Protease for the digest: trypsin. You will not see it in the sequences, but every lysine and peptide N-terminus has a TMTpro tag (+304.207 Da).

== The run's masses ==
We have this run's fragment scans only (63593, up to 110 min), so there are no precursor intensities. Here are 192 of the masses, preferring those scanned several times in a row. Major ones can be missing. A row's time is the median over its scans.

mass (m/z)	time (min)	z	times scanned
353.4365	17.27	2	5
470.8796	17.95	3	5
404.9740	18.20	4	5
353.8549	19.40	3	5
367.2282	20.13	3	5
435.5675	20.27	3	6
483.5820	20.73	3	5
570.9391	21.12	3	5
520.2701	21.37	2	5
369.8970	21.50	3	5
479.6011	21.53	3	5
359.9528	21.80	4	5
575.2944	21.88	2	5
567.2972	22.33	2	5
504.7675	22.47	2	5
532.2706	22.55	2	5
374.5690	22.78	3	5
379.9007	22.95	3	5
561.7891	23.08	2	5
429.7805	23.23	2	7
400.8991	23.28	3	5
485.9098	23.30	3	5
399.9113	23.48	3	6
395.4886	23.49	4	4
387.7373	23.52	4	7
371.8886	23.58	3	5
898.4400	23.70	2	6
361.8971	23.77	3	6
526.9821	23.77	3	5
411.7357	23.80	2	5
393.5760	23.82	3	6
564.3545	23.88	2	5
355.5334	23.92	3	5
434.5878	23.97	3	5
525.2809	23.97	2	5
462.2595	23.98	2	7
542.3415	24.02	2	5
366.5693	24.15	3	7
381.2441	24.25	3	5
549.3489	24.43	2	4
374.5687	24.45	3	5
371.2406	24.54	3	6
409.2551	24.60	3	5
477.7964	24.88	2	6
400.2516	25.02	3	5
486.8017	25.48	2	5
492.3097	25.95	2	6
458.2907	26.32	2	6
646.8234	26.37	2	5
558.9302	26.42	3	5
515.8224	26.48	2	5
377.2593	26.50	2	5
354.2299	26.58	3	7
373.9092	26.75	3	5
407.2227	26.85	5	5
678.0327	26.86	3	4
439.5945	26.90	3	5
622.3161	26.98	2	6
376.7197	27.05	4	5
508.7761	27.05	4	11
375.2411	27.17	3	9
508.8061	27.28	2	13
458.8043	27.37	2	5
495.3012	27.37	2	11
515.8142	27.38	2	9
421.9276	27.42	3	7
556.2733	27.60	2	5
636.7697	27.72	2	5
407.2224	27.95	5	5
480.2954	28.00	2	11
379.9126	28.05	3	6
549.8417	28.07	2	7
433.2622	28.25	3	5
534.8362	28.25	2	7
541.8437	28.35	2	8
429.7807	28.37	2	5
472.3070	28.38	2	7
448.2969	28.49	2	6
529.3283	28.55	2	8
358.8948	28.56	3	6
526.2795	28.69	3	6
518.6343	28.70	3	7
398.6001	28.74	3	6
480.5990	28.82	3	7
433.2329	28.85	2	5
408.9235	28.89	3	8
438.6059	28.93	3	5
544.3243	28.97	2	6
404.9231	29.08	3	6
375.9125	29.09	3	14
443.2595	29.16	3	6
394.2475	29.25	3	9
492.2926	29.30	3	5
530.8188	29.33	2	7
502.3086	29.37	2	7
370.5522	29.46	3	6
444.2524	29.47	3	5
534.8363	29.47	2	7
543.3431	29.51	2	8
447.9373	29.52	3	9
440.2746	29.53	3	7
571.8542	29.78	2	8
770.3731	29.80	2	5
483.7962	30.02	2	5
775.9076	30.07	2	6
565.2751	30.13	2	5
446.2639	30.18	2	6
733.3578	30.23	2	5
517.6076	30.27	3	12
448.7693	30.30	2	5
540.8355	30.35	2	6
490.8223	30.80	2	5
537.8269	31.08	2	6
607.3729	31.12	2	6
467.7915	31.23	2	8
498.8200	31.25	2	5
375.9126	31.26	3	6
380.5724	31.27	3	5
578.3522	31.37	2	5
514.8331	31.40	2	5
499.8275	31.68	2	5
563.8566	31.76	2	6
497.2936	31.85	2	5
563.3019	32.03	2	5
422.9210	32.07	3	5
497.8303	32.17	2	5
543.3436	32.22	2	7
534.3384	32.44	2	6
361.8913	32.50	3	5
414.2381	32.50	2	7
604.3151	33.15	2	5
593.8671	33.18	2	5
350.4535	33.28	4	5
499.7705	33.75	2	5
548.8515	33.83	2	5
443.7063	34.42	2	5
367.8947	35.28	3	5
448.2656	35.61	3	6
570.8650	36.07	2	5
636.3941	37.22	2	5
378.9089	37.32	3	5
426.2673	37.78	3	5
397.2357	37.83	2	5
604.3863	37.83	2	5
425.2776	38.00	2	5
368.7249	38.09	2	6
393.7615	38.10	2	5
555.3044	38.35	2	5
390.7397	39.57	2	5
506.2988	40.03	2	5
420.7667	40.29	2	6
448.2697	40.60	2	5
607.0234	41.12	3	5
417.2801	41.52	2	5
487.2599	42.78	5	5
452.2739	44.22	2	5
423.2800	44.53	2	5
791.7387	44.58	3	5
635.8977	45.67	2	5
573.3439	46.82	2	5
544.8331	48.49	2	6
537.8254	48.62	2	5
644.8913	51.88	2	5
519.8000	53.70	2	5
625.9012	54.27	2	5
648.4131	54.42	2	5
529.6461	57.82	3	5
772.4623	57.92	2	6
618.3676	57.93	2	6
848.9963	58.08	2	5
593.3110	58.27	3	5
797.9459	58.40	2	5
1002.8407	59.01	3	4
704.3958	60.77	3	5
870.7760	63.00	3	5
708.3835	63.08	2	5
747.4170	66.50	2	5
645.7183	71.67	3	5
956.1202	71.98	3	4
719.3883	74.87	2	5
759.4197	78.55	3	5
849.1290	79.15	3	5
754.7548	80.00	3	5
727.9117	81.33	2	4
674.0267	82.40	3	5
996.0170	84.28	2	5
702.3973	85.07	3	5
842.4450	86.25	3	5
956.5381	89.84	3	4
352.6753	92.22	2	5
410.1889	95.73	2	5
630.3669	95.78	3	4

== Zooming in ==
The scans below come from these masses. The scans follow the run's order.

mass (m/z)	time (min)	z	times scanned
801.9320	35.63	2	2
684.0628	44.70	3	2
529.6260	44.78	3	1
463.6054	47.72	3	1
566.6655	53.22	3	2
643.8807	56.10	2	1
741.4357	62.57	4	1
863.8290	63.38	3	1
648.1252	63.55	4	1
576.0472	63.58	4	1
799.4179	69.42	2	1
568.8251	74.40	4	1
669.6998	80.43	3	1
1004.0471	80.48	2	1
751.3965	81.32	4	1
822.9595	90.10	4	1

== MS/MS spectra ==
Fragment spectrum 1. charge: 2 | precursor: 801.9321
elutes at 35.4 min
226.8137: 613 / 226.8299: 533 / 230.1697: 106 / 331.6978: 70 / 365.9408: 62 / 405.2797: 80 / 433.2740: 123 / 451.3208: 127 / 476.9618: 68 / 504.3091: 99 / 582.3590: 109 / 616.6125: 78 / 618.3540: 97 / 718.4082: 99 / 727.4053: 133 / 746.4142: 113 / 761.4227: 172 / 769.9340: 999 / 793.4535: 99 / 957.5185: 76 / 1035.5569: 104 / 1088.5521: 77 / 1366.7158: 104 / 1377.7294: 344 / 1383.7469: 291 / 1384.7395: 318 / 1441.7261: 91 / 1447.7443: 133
What it could be:
1. QANQM[Oxidation]QMK | 85%
Fragment matches: a(1) at 405.2797; b(1) at 433.2740; y(1) at 451.3208; b(2) at 504.3091; y(2) at 582.3590; b(3) at 618.3540; b(4) at 746.4142; precursor-CH4SO++ at 769.9340; y(4)-CH4SO at 793.4535; y(6)-CH4SO at 1035.5569; b(7)-CH4SO at 1088.5521

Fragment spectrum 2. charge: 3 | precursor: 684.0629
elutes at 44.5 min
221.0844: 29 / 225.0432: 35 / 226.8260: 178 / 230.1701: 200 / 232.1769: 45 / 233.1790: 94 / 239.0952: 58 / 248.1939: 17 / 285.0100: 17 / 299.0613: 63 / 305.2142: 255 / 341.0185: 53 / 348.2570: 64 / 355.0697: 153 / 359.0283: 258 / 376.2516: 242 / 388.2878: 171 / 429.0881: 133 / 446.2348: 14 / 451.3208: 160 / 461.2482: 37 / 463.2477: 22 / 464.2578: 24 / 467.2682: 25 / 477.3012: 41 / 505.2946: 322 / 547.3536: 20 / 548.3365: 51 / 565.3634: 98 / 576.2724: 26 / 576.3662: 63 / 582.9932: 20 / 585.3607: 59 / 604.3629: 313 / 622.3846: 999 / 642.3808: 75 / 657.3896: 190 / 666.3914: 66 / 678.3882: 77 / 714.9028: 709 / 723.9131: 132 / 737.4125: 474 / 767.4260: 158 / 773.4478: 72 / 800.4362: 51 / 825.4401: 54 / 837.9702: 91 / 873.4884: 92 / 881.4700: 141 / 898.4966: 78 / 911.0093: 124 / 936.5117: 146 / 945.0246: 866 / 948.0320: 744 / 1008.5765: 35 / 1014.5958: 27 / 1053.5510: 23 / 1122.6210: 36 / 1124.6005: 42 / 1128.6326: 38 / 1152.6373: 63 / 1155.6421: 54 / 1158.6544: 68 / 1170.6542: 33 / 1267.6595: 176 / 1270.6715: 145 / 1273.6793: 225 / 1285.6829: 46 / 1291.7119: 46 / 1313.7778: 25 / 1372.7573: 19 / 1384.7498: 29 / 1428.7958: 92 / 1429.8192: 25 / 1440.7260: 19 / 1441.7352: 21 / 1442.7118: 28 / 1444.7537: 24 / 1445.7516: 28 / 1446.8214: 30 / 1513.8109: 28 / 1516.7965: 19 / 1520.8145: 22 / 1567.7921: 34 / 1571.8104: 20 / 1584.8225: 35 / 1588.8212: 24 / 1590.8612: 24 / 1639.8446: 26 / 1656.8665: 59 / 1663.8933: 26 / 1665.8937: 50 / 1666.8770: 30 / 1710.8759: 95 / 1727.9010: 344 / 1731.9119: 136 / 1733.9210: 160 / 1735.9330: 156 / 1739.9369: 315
What it could be:
1. AEVYNKDGNK | 99%
Fragment matches: whole tag at 305.2142; a(1) at 348.2570; b(1) at 376.2516; y(1) at 451.3208; a(2) at 477.3012; b(2) at 505.2946; y(2)-H2O at 547.3536; y(2)-NH3 at 548.3365; y(2) at 565.3634; a(3) at 576.3662; y(5)++ at 585.3607; b(3) at 604.3629; y(3) at 622.3846; y(6)++ at 642.3808; b(6)++ at 657.3896; precursor-NH3+++ at 678.3882; b(7)++ at 714.9028; y(7)++ at 723.9131; y(4) at 737.4125; b(4) at 767.4260; y(8)++ at 773.4478; b(9)++ at 800.4362; internal YNKD at 825.4401; y(9)++ at 837.9702; b(5) at 881.4700; b(6) at 1313.7778; b(7) at 1428.7958; y(7) at 1446.8214

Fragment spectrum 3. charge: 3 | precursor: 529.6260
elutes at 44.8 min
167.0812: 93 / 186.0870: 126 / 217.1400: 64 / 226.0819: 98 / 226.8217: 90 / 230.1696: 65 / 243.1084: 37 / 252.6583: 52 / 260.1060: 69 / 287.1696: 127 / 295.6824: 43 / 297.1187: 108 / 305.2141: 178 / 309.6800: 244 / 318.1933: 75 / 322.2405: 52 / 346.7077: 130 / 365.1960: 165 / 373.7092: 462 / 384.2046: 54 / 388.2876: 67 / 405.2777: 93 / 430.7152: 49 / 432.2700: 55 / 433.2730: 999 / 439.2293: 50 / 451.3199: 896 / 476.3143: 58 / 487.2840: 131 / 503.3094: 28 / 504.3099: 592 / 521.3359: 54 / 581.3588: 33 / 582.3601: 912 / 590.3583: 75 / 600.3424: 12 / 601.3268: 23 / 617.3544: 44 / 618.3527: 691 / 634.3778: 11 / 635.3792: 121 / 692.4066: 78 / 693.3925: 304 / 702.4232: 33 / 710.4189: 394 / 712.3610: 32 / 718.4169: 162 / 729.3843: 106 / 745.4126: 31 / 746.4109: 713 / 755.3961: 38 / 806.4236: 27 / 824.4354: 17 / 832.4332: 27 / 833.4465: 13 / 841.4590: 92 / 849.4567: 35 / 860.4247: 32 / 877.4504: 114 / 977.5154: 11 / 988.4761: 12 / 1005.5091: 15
Compared with scan 1, the neutral mass is about 15.99 Da lighter. Recurring here: that scan's b(1), b(2), b(3), b(4), y(1) and y(2).
What it could be:
1. QANQMQMK | 99%
Fragment matches: internal AN at 186.0870; internal NQ at 243.1084; internal QM at 260.1060; whole tag at 305.2141; a(1) at 405.2777; b(1) at 433.2730; y(1) at 451.3199; a(2) at 476.3143; b(2)-NH3 at 487.2840; b(2) at 504.3099; y(2) at 582.3601; a(3) at 590.3583; b(3)-H2O at 600.3424; b(3)-NH3 at 601.3268; b(3) at 618.3527; y(3)-H2O at 692.4066; y(3)-NH3 at 693.3925; y(3) at 710.4189; a(4) at 718.4169; b(4)-NH3 at 729.3843; b(4) at 746.4109; y(4)-NH3 at 824.4354; y(4) at 841.4590; a(5) at 849.4567; b(5)-NH3 at 860.4247; b(5) at 877.4504; a(6) at 977.5154; b(6)-NH3 at 988.4761; b(6) at 1005.5091

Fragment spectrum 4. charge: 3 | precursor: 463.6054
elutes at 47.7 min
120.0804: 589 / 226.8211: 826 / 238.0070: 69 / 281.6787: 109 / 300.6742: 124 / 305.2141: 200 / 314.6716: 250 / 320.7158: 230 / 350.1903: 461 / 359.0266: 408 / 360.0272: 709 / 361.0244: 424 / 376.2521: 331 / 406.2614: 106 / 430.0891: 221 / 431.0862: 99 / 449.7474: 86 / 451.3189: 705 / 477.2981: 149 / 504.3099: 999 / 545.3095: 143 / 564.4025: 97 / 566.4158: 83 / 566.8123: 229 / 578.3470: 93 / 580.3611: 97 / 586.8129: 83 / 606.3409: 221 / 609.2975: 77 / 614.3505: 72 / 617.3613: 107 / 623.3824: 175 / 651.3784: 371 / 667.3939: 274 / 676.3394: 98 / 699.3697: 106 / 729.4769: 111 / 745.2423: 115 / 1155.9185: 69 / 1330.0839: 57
What it could be:
1. AQFASEK | 98%
Fragment matches: F immonium at 120.0804; y(2)-H2O++ at 281.6787; whole tag at 305.2141; b(1) at 376.2521; y(1) at 451.3189; b(2) at 504.3099; y(2) at 580.3611; a(3) at 623.3824; b(3) at 651.3784; y(3) at 667.3939

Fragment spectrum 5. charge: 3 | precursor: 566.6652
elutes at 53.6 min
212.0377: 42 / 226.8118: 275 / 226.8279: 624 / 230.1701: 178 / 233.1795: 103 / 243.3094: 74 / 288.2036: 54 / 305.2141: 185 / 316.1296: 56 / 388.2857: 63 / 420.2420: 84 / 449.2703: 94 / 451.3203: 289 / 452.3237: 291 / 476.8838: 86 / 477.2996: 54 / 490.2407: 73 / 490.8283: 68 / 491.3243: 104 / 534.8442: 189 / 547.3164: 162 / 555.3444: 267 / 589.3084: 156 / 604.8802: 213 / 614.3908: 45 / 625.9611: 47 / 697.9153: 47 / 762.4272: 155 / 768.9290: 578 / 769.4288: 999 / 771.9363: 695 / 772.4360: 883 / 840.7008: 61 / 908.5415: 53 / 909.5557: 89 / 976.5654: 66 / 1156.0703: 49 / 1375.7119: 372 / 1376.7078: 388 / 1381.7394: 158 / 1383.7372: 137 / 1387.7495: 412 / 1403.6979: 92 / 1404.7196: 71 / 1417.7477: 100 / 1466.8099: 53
What it could be:
1. SGVKEVWER | 90%
Fragment matches: whole tag at 305.2141; b(2) at 449.2703; y(3) at 490.2407; b(4)++ at 490.8283; b(5)++ at 555.3444; y(4) at 589.3084; b(6)++ at 604.8802; b(7)++ at 697.9153; b(8)++ at 762.4272

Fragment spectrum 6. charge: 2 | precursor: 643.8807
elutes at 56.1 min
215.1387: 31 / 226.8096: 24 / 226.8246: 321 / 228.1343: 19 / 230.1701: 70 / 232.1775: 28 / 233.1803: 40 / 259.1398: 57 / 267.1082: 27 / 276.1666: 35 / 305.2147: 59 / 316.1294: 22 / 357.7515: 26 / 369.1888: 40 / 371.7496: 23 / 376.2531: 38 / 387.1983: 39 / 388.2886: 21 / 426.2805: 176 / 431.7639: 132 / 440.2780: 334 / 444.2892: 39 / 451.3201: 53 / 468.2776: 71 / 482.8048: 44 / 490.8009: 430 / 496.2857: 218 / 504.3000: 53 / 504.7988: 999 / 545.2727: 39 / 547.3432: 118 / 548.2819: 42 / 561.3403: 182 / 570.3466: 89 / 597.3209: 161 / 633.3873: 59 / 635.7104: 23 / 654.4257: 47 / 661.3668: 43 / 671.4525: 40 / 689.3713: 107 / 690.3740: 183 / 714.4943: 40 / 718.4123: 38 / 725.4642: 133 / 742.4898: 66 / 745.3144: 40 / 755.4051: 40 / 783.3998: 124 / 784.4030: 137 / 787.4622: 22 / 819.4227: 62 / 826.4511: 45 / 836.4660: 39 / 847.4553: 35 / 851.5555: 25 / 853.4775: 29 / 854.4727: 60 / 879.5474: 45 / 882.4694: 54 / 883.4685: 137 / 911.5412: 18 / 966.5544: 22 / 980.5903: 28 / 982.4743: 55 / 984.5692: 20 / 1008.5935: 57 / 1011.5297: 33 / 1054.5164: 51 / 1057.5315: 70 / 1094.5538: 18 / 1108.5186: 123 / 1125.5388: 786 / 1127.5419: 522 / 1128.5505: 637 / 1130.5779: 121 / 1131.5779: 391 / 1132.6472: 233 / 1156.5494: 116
What it could be:
1. RPLAHEIF | 95%
Fragment matches: whole tag at 305.2147; b(4)++ at 371.7496; b(5)-NH3++ at 431.7639; b(5)++ at 440.2780; b(6)-NH3++ at 496.2857; b(6)++ at 504.7988; y(4) at 545.2727; internal PLAHE at 548.2819; b(7)++ at 561.3403; b(3)-NH3 at 654.4257; internal PLAHEI at 661.3668; b(3) at 671.4525; a(4) at 714.4943; b(4)-NH3 at 725.4642; b(4) at 742.4898; y(7) at 826.4511; a(5) at 851.5555; b(5) at 879.5474; a(6) at 980.5903; b(6) at 1008.5935

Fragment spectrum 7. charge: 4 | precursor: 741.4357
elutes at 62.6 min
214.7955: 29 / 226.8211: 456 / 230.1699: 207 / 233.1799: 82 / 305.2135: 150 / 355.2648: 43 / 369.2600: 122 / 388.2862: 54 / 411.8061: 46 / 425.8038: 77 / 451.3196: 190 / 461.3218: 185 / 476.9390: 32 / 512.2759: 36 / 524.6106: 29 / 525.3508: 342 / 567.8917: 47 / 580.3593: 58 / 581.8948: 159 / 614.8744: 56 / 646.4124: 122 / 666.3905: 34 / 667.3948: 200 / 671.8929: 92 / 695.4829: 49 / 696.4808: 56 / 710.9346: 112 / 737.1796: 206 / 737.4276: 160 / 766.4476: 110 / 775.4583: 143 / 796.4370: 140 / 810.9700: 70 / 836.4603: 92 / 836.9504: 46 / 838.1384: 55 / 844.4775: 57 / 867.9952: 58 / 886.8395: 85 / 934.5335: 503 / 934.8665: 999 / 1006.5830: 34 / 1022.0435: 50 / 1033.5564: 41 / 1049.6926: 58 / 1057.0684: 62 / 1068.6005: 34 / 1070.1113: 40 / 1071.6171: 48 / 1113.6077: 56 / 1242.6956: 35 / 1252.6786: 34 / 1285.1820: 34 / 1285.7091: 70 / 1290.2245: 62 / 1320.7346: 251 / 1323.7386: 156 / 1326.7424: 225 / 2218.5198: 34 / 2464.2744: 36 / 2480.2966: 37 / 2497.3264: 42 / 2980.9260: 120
What it could be:
1. KIAQIEEEANKESEK | 99%
Fragment matches: whole tag at 305.2135; b(1)++ at 369.2600; b(2)++ at 425.8038; y(1) at 451.3196; b(3)++ at 461.3218; b(4)++ at 525.3508; y(2) at 580.3593; b(5)++ at 581.8948; y(5)++ at 614.8744; b(6)++ at 646.4124; y(3) at 667.3948; y(6)++ at 671.8929; b(7)++ at 710.9346; precursor-NH3++++ at 737.1796; precursor-NH3++++ iso1 at 737.4276; b(8)-H2O++ at 766.4476; b(8)++ at 775.4583; y(4) at 796.4370; b(9)++ at 810.9700; y(9)++ at 836.4603; b(14)+++ at 838.1384; b(10)++ at 867.9952; b(4) at 1049.6926; y(13)++ at 1057.0684; y(14)++ at 1113.6077

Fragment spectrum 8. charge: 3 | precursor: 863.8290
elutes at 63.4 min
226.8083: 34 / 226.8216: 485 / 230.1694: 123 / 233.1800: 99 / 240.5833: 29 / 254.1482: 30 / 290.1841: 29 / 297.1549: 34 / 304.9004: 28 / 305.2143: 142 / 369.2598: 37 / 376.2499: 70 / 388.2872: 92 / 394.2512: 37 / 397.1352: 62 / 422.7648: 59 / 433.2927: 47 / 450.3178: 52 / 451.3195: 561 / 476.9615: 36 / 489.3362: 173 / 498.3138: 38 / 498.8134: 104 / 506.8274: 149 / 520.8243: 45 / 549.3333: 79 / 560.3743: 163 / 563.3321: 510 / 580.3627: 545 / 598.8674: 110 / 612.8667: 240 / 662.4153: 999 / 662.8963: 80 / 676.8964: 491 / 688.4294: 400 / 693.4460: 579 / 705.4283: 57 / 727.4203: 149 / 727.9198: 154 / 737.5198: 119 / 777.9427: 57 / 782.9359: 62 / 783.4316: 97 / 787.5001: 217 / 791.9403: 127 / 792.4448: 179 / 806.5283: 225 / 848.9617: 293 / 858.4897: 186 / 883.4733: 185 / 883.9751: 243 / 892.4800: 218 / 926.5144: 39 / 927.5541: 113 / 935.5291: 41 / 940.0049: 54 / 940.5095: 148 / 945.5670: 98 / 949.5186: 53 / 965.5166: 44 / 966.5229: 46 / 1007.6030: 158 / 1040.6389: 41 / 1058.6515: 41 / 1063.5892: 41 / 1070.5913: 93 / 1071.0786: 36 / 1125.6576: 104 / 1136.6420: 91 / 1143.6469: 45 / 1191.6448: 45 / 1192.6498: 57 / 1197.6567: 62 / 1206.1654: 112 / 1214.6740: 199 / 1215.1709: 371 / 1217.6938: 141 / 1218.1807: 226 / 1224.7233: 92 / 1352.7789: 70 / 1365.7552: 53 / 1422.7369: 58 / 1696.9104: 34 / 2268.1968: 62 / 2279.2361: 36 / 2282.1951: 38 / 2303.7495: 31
What it could be:
1. KQMEVQTENSILEK | 99%
Fragment matches: whole tag at 305.2143; b(1)++ at 369.2598; b(2)++ at 433.2927; y(1) at 451.3195; b(3)++ at 498.8134; b(4)++ at 563.3321; y(2) at 580.3627; b(5)++ at 612.8667; b(6)++ at 676.8964; y(3) at 693.4460; b(7)++ at 727.4203; b(7)++ iso1 at 727.9198; b(1) at 737.5198; b(8)-H2O++ at 782.9359; b(8)-NH3++ at 783.4316; b(8)++ at 791.9403; b(8)++ iso1 at 792.4448; y(4) at 806.5283; b(9)++ at 848.9617; b(10)-H2O++ at 883.4733; b(10)-H2O++ iso1 at 883.9751; b(10)++ at 892.4800; b(11)-H2O++ at 940.0049; b(11)-NH3++ at 940.5095; y(6) at 1007.6030; b(4) at 1125.6576; y(7) at 1136.6420; b(5) at 1224.7233; b(6) at 1352.7789; y(9) at 1365.7552; b(9) at 1696.9104

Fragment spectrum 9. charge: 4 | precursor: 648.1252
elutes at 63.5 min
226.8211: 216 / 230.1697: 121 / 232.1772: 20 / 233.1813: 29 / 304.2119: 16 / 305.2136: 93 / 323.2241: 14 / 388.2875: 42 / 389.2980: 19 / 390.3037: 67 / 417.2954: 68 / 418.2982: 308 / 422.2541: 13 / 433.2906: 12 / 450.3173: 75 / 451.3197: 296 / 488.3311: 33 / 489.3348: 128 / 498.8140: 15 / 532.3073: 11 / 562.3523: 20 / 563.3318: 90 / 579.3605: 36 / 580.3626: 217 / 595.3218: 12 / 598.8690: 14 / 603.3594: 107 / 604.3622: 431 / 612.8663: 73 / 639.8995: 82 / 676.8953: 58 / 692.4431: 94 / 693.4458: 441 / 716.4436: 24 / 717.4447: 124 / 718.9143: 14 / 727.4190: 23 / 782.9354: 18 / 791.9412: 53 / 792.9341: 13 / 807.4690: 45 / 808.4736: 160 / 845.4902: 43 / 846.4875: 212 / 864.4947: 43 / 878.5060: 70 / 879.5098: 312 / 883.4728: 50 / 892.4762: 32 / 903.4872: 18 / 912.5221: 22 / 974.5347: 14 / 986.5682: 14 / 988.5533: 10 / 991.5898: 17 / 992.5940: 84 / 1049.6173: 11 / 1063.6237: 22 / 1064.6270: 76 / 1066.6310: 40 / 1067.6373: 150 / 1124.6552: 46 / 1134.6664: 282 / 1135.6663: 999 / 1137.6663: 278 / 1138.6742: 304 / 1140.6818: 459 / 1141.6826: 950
Same neutral mass as scan 8, in a different charge state and at about the same time. The peaks in common include scan 8's b(5)++, b(6)++, b(7)++, b(8)++, b(10)++, y(1), y(2) and y(3).
What it could be:
1. KQMEVQTENSILEK | 99%
Fragment matches: whole tag at 305.2136; b(2)++ at 433.2906; y(1) at 451.3197; b(3)++ at 498.8140; y(2)-H2O at 562.3523; b(4)++ at 563.3318; y(2) at 580.3626; b(5)++ at 612.8663; b(6)++ at 676.8953; y(3) at 693.4458; b(7)++ at 727.4190; b(8)-H2O++ at 782.9354; b(8)++ at 791.9412; b(10)-H2O++ at 883.4728; b(10)++ at 892.4762

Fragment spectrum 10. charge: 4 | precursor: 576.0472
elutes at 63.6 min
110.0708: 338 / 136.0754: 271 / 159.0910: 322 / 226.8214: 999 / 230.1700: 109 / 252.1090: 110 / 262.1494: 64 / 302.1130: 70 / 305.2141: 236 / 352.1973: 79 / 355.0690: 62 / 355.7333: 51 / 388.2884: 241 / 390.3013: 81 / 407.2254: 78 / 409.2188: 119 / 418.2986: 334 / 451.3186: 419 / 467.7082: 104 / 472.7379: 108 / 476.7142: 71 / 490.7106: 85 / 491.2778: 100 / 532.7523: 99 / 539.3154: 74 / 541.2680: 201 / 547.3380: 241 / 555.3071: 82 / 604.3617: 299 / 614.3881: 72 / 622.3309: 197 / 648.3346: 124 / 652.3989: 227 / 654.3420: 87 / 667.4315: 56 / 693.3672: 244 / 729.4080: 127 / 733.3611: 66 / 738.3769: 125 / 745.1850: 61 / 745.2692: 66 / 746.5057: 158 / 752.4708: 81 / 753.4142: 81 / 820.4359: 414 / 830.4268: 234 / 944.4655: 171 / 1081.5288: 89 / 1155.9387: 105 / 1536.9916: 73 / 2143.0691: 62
What it could be:
1. LEGTDWTIHNHANVFSR | 99%
Fragment matches: H immonium at 110.0708; W immonium at 159.0910; internal HN at 252.1090; y(2) at 262.1494; internal DW at 302.1130; whole tag at 305.2141; internal TIH at 352.1973; a(1) at 390.3013; y(3) at 409.2188; b(1) at 418.2986; y(8)++ at 472.7379; y(9)-NH3++ at 532.7523; y(9)++ at 541.2680; b(2) at 547.3380; b(3) at 604.3617; y(5) at 622.3309; y(11)++ at 648.3346; y(6) at 693.3672; b(5) at 820.4359; y(7) at 830.4268; y(8) at 944.4655; y(9) at 1081.5288

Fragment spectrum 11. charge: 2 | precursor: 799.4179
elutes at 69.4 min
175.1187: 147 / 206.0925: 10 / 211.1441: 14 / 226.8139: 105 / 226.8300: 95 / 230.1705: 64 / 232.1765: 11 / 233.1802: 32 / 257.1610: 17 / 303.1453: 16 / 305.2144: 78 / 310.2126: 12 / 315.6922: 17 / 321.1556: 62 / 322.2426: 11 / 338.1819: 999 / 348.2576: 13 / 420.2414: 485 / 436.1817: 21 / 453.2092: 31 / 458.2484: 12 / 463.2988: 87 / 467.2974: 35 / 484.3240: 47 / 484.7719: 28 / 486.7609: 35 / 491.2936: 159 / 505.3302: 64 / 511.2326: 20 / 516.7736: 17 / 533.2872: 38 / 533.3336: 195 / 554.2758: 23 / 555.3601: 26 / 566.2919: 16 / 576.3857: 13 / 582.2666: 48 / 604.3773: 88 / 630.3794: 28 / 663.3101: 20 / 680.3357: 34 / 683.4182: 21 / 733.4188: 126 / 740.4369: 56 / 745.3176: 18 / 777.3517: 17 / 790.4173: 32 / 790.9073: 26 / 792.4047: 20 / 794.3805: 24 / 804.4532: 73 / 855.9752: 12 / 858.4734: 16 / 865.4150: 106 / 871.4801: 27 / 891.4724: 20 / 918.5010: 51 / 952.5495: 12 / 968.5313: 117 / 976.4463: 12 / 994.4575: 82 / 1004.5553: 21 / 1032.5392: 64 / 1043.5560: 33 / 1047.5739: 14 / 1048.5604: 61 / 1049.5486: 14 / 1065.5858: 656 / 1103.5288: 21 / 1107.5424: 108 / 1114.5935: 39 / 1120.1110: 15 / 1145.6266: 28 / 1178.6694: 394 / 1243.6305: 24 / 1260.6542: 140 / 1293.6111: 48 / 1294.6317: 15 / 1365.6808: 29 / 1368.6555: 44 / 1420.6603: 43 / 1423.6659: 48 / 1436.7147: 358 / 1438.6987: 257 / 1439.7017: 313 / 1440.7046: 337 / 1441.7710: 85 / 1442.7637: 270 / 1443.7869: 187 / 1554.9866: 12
What it could be:
1. WLEANNIDYR | 99%
Fragment matches: y(1) at 175.1187; whole tag at 305.2144; y(2)-NH3 at 321.1556; y(2) at 338.1819; y(3)-NH3 at 436.1817; y(3) at 453.2092; a(1) at 463.2988; b(1) at 491.2936; y(9)++ at 554.2758; y(4) at 566.2919; a(2) at 576.3857; b(2) at 604.3773; y(5)-NH3 at 663.3101; y(5) at 680.3357; b(3) at 733.4188; y(6)-NH3 at 777.3517; precursor-H2O++ at 790.4173; precursor-NH3++ at 790.9073; y(6) at 794.3805; b(4) at 804.4532; y(7) at 865.4150; b(5) at 918.5010; y(8)-H2O at 976.4463; y(8) at 994.4575; b(6) at 1032.5392; y(9) at 1107.5424; b(7) at 1145.6266; b(8)-NH3 at 1243.6305; b(8) at 1260.6542
Probable second peptide in the scan: DIPPMGGAAPLVR [z=2] - y(4) at 484.3240; y(5) at 555.3601; b(3) at 630.3794; y(7) at 683.4182; y(8) at 740.4369; b(5) at 858.4734; y(9) at 871.4801; y(10) at 968.5313; b(8) at 1043.5560; y(11) at 1065.5858; b(9) at 1114.5935; y(12) at 1178.6694

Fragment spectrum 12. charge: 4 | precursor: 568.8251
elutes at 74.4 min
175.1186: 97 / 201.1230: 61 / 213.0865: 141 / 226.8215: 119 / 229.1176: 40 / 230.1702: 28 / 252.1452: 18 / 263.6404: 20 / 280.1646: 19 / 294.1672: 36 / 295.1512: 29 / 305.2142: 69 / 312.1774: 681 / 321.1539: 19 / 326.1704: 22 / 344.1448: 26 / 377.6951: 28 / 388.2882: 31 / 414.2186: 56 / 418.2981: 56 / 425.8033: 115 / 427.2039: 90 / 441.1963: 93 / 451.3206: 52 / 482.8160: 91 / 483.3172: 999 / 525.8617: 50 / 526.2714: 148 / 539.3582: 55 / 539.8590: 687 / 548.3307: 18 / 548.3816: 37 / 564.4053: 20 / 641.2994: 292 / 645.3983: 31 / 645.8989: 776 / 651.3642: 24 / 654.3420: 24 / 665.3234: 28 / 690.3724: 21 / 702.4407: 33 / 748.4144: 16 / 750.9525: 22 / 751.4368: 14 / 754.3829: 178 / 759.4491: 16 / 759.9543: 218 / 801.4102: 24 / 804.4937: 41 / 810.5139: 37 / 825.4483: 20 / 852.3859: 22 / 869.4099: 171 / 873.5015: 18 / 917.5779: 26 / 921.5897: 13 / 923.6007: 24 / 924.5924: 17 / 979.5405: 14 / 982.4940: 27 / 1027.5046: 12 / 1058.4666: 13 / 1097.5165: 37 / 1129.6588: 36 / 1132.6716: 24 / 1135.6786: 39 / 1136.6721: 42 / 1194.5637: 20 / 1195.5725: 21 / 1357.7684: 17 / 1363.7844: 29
What it could be:
1. LKDLPDIDLDVDHR | 99%
Fragment matches: y(1) at 175.1186; internal DL-CO at 201.1230; internal PD at 213.0865; internal DL at 229.1176; y(4)++ at 263.6404; y(2)-H2O at 294.1672; y(2)-NH3 at 295.1512; whole tag at 305.2142; y(2) at 312.1774; y(5)++ at 321.1539; internal DLP at 326.1704; internal DID at 344.1448; y(6)++ at 377.6951; b(1) at 418.2981; b(2)++ at 425.8033; y(3) at 427.2039; internal DLPD at 441.1963; b(3)++ at 483.3172; y(4) at 526.2714; b(4)++ at 539.8590; y(5) at 641.2994; b(6)++ at 645.8989; b(7)++ at 702.4407; b(8)-H2O++ at 750.9525; b(8)-NH3++ at 751.4368; y(6) at 754.3829; b(8)++ at 759.9543; y(7)-NH3 at 852.3859; y(7) at 869.4099; y(8) at 982.4940; y(9) at 1097.5165; y(10) at 1194.5637; y(10) iso1 at 1195.5725

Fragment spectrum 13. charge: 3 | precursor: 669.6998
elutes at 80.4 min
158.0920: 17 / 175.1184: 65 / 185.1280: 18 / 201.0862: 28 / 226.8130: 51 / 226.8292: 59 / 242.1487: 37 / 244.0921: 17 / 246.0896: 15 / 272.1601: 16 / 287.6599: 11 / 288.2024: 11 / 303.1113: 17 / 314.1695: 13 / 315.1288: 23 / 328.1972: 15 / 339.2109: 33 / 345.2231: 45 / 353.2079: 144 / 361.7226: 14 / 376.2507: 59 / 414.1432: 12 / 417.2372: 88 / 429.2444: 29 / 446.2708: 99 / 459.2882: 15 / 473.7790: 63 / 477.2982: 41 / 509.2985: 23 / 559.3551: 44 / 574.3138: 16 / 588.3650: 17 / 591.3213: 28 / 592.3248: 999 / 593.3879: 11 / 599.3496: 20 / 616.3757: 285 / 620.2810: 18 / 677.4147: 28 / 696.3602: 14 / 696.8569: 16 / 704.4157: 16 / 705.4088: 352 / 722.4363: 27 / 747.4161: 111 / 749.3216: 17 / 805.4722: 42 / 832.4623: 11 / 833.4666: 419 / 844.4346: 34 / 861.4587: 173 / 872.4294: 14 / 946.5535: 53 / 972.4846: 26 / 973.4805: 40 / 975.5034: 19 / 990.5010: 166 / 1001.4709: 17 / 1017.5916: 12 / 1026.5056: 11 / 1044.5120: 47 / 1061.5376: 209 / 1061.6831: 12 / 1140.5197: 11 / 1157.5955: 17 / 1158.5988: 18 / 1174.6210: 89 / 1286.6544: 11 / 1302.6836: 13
What it could be:
1. ATDIQLAENMGITGLR | 99%
Fragment matches: y(1)-NH3 at 158.0920; y(1) at 175.1184; internal LA at 185.1280; internal AE at 201.0862; internal IQ at 242.1487; internal EN at 244.0921; internal NM at 246.0896; internal GIT at 272.1601; y(2) at 288.2024; internal NMG at 303.1113; internal LAE at 314.1695; internal AEN at 315.1288; y(3)-NH3 at 328.1972; y(3) at 345.2231; b(1) at 376.2507; y(4)-NH3 at 429.2444; y(4) at 446.2708; b(2)-H2O at 459.2882; b(2) at 477.2982; y(5) at 559.3551; b(3)-H2O at 574.3138; b(3) at 592.3248; y(6)-NH3 at 599.3496; y(6) at 616.3757; a(4) at 677.4147; b(4) at 705.4088; y(7) at 747.4161; a(5) at 805.4722; b(5) at 833.4666; y(8)-NH3 at 844.4346; y(8) at 861.4587; b(6) at 946.5535; y(9)-H2O at 972.4846; y(9)-NH3 at 973.4805; y(9) at 990.5010; b(7) at 1017.5916; y(10)-NH3 at 1044.5120; y(10) at 1061.5376; y(11)-NH3 at 1157.5955; y(11)-NH3 iso1 at 1158.5988; y(11) at 1174.6210; y(12) at 1302.6836

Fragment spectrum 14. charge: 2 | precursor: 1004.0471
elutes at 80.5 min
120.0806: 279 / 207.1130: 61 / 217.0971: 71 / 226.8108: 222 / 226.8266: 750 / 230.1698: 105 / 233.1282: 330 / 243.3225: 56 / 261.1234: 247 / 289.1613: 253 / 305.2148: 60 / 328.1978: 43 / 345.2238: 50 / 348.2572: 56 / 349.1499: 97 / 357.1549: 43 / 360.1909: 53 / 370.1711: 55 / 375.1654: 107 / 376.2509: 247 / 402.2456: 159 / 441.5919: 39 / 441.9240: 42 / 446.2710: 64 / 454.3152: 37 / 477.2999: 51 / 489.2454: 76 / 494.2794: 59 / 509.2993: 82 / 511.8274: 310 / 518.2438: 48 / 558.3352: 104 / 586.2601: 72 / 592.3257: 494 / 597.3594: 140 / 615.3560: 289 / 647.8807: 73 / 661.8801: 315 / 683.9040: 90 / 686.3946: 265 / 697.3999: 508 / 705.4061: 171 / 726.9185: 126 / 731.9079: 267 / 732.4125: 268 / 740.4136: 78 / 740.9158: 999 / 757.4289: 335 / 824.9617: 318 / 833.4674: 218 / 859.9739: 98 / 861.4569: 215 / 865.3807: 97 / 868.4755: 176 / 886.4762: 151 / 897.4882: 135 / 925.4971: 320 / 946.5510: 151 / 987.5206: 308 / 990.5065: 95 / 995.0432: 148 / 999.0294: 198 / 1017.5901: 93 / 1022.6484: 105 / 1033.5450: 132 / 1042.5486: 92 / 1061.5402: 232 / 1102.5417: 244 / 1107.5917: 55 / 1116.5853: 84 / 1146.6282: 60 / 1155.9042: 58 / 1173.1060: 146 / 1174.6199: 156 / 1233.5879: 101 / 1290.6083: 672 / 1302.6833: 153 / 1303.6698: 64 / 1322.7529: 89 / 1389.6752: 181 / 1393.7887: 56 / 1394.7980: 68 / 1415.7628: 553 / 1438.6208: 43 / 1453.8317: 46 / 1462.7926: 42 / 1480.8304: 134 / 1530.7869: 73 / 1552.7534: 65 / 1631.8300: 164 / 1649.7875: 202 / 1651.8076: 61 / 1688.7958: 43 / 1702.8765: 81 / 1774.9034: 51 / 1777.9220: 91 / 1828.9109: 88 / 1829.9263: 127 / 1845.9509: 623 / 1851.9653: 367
Same neutral mass as scan 13, at another charge and at about the same time. The peaks in common include scan 13's b(7), y(3), y(4), y(8), y(9), y(10), y(11) and y(12).
What it could be:
1. ATDIQLAENMGITGLR | 99%
Fragment matches: whole tag at 305.2148; y(3)-NH3 at 328.1978; y(3) at 345.2238; a(1) at 348.2572; b(1) at 376.2509; y(4) at 446.2710; b(2) at 477.2999; b(3) at 592.3257; b(4) at 705.4061; b(5) at 833.4674; y(8) at 861.4569; b(6) at 946.5510; y(9) at 990.5065; precursor-H2O++ at 995.0432; b(7) at 1017.5901; y(10) at 1061.5402; b(8) at 1146.6282; y(11) at 1174.6199; y(12) at 1302.6833; y(13) at 1415.7628; y(14) at 1530.7869; y(15) at 1631.8300; b(14)-NH3 at 1702.8765

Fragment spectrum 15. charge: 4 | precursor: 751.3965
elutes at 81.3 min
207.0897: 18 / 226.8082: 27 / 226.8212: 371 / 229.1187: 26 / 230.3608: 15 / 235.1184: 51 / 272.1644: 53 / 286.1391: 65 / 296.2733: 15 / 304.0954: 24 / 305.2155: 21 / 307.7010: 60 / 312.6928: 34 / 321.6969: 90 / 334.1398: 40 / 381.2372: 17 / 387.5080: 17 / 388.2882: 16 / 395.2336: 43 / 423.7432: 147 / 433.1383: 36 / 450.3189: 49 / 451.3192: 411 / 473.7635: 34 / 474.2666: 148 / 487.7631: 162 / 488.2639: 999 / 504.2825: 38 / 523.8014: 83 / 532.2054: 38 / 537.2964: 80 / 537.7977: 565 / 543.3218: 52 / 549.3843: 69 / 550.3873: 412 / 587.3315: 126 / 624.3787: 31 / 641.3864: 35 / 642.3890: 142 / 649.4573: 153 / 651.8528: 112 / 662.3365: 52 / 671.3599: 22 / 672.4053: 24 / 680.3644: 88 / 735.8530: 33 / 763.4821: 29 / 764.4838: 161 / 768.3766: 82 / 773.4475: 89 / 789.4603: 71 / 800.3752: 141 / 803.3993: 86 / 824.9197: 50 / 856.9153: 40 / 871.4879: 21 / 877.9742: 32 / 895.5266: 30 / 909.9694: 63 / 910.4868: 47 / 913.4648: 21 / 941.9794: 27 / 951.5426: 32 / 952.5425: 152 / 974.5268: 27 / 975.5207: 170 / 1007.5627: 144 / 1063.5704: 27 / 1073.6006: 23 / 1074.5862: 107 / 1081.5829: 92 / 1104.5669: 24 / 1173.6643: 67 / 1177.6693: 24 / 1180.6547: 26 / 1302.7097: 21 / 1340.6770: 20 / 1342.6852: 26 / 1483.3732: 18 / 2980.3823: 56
What it could be:
1. ERPGVM[Oxidation]FADM[Oxidation]ELIGIPHTIVLGDR | 90%
Fragment matches: whole tag at 305.2155; y(9)++ at 504.2825; b(9)++ at 662.3365; y(6) at 672.4053; b(10)++ at 735.8530; y(7) at 773.4475; b(11)++ at 800.3752; b(12)++ at 856.9153; b(13)++ at 913.4648; b(14)++ at 941.9794; y(9) at 1007.5627; b(7)-CH4SO at 1073.6006; y(11) at 1177.6693
Probable second peptide in the scan: HTVFGEVVEGMDVVK [z=3] - y(1) at 451.3192; b(2) at 543.3218; y(2) at 550.3873; b(3) at 642.3890; y(3) at 649.4573; y(4) at 764.4838; b(4) at 789.4603; y(5) at 895.5266; y(6) at 952.5425; b(6) at 975.5207; b(7) at 1074.5862; y(7) at 1081.5829; y(8) at 1180.6547

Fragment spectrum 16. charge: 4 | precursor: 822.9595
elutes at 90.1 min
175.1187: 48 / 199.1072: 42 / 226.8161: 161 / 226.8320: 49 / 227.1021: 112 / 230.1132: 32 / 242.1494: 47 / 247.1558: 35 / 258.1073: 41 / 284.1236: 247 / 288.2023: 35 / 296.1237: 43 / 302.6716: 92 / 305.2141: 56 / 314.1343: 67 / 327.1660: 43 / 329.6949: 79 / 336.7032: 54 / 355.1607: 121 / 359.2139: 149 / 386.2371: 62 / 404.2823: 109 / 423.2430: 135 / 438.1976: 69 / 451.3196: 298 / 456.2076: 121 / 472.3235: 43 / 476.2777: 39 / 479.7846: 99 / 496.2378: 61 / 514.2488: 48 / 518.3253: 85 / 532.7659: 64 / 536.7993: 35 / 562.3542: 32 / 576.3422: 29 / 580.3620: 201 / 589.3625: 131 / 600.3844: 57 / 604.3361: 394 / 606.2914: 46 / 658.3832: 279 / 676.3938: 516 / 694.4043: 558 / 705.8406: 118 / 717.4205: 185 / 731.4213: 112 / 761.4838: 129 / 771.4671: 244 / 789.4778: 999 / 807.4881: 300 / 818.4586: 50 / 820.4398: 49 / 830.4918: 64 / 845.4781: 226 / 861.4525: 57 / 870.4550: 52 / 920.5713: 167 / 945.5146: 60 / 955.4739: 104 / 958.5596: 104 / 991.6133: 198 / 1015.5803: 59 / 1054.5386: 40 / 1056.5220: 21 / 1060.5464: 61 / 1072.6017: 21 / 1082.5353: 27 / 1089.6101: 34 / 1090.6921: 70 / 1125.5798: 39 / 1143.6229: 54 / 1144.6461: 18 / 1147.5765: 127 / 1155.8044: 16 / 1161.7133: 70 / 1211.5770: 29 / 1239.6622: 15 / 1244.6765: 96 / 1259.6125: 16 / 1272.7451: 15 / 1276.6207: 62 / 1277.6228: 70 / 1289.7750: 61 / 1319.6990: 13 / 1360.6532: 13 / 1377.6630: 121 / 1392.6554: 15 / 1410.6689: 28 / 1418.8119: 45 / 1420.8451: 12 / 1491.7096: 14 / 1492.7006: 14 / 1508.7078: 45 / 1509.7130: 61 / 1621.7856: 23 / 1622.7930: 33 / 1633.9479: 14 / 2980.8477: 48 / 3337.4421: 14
What it could be:
1. VNASLPEGATPDTVTLEQAVALINEK | 99%
Fragment matches: internal TP at 199.1072; internal PE at 227.1021; internal GAT at 230.1132; internal AVA at 242.1494; internal EQ at 258.1073; internal PEG at 284.1236; internal TPD-H2O at 296.1237; whole tag at 305.2141; internal TPD at 314.1343; internal GATP at 327.1660; internal PEGA at 355.1607; b(1) at 404.2823; y(1) at 451.3196; internal PEGAT at 456.2076; internal PDTVT at 514.2488; b(2) at 518.3253; y(2)-H2O at 562.3542; y(2) at 580.3620; b(3) at 589.3625; b(4)-H2O at 658.3832; b(4) at 676.3938; y(3) at 694.4043; a(5) at 761.4838; b(5)-H2O at 771.4671; b(5) at 789.4778; y(4) at 807.4881; precursor-H2O++++ at 818.4586; y(5) at 920.5713; y(6) at 991.6133; b(7) at 1015.5803; b(8) at 1072.6017; b(9) at 1143.6229; y(8) at 1161.7133; b(10) at 1244.6765; y(9)-NH3 at 1272.7451; y(9) at 1289.7750; y(10) at 1418.8119
Probable second peptide in the scan: GNQLQLMTESDDVMQALIR [z=3] - y(1) at 175.1187; y(2) at 288.2023; y(4) at 472.3235; b(2) at 476.2777; y(5) at 600.3844; b(3) at 604.3361; b(4) at 717.4205; y(6) at 731.4213; y(7) at 830.4918; b(5) at 845.4781; y(8) at 945.5146; b(6) at 958.5596; y(9) at 1060.5464; b(7) at 1089.6101; y(10) at 1147.5765; y(11) at 1276.6207; b(9) at 1319.6990; y(12) at 1377.6630; y(13) at 1508.7078; y(14) at 1621.7856

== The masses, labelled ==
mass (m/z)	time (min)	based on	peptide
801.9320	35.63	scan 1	QANQM[Oxidation]QMK
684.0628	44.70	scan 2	AEVYNKDGNK
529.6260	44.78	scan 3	QANQMQMK
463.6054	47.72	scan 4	AQFASEK
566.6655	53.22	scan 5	SGVKEVWER
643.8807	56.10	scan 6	RPLAHEIF
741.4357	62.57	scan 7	KIAQIEEEANKESEK
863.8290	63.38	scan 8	KQMEVQTENSILEK
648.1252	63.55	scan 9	KQMEVQTENSILEK
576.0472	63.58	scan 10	LEGTDWTIHNHANVFSR
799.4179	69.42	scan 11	WLEANNIDYR
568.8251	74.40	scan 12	LKDLPDIDLDVDHR
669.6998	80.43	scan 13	ATDIQLAENMGITGLR
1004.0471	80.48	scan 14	ATDIQLAENMGITGLR
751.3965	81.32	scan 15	ERPGVM[Oxidation]FADM[Oxidation]ELIGIPHTIVLGDR
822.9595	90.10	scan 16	VNASLPEGATPDTVTLEQAVALINEK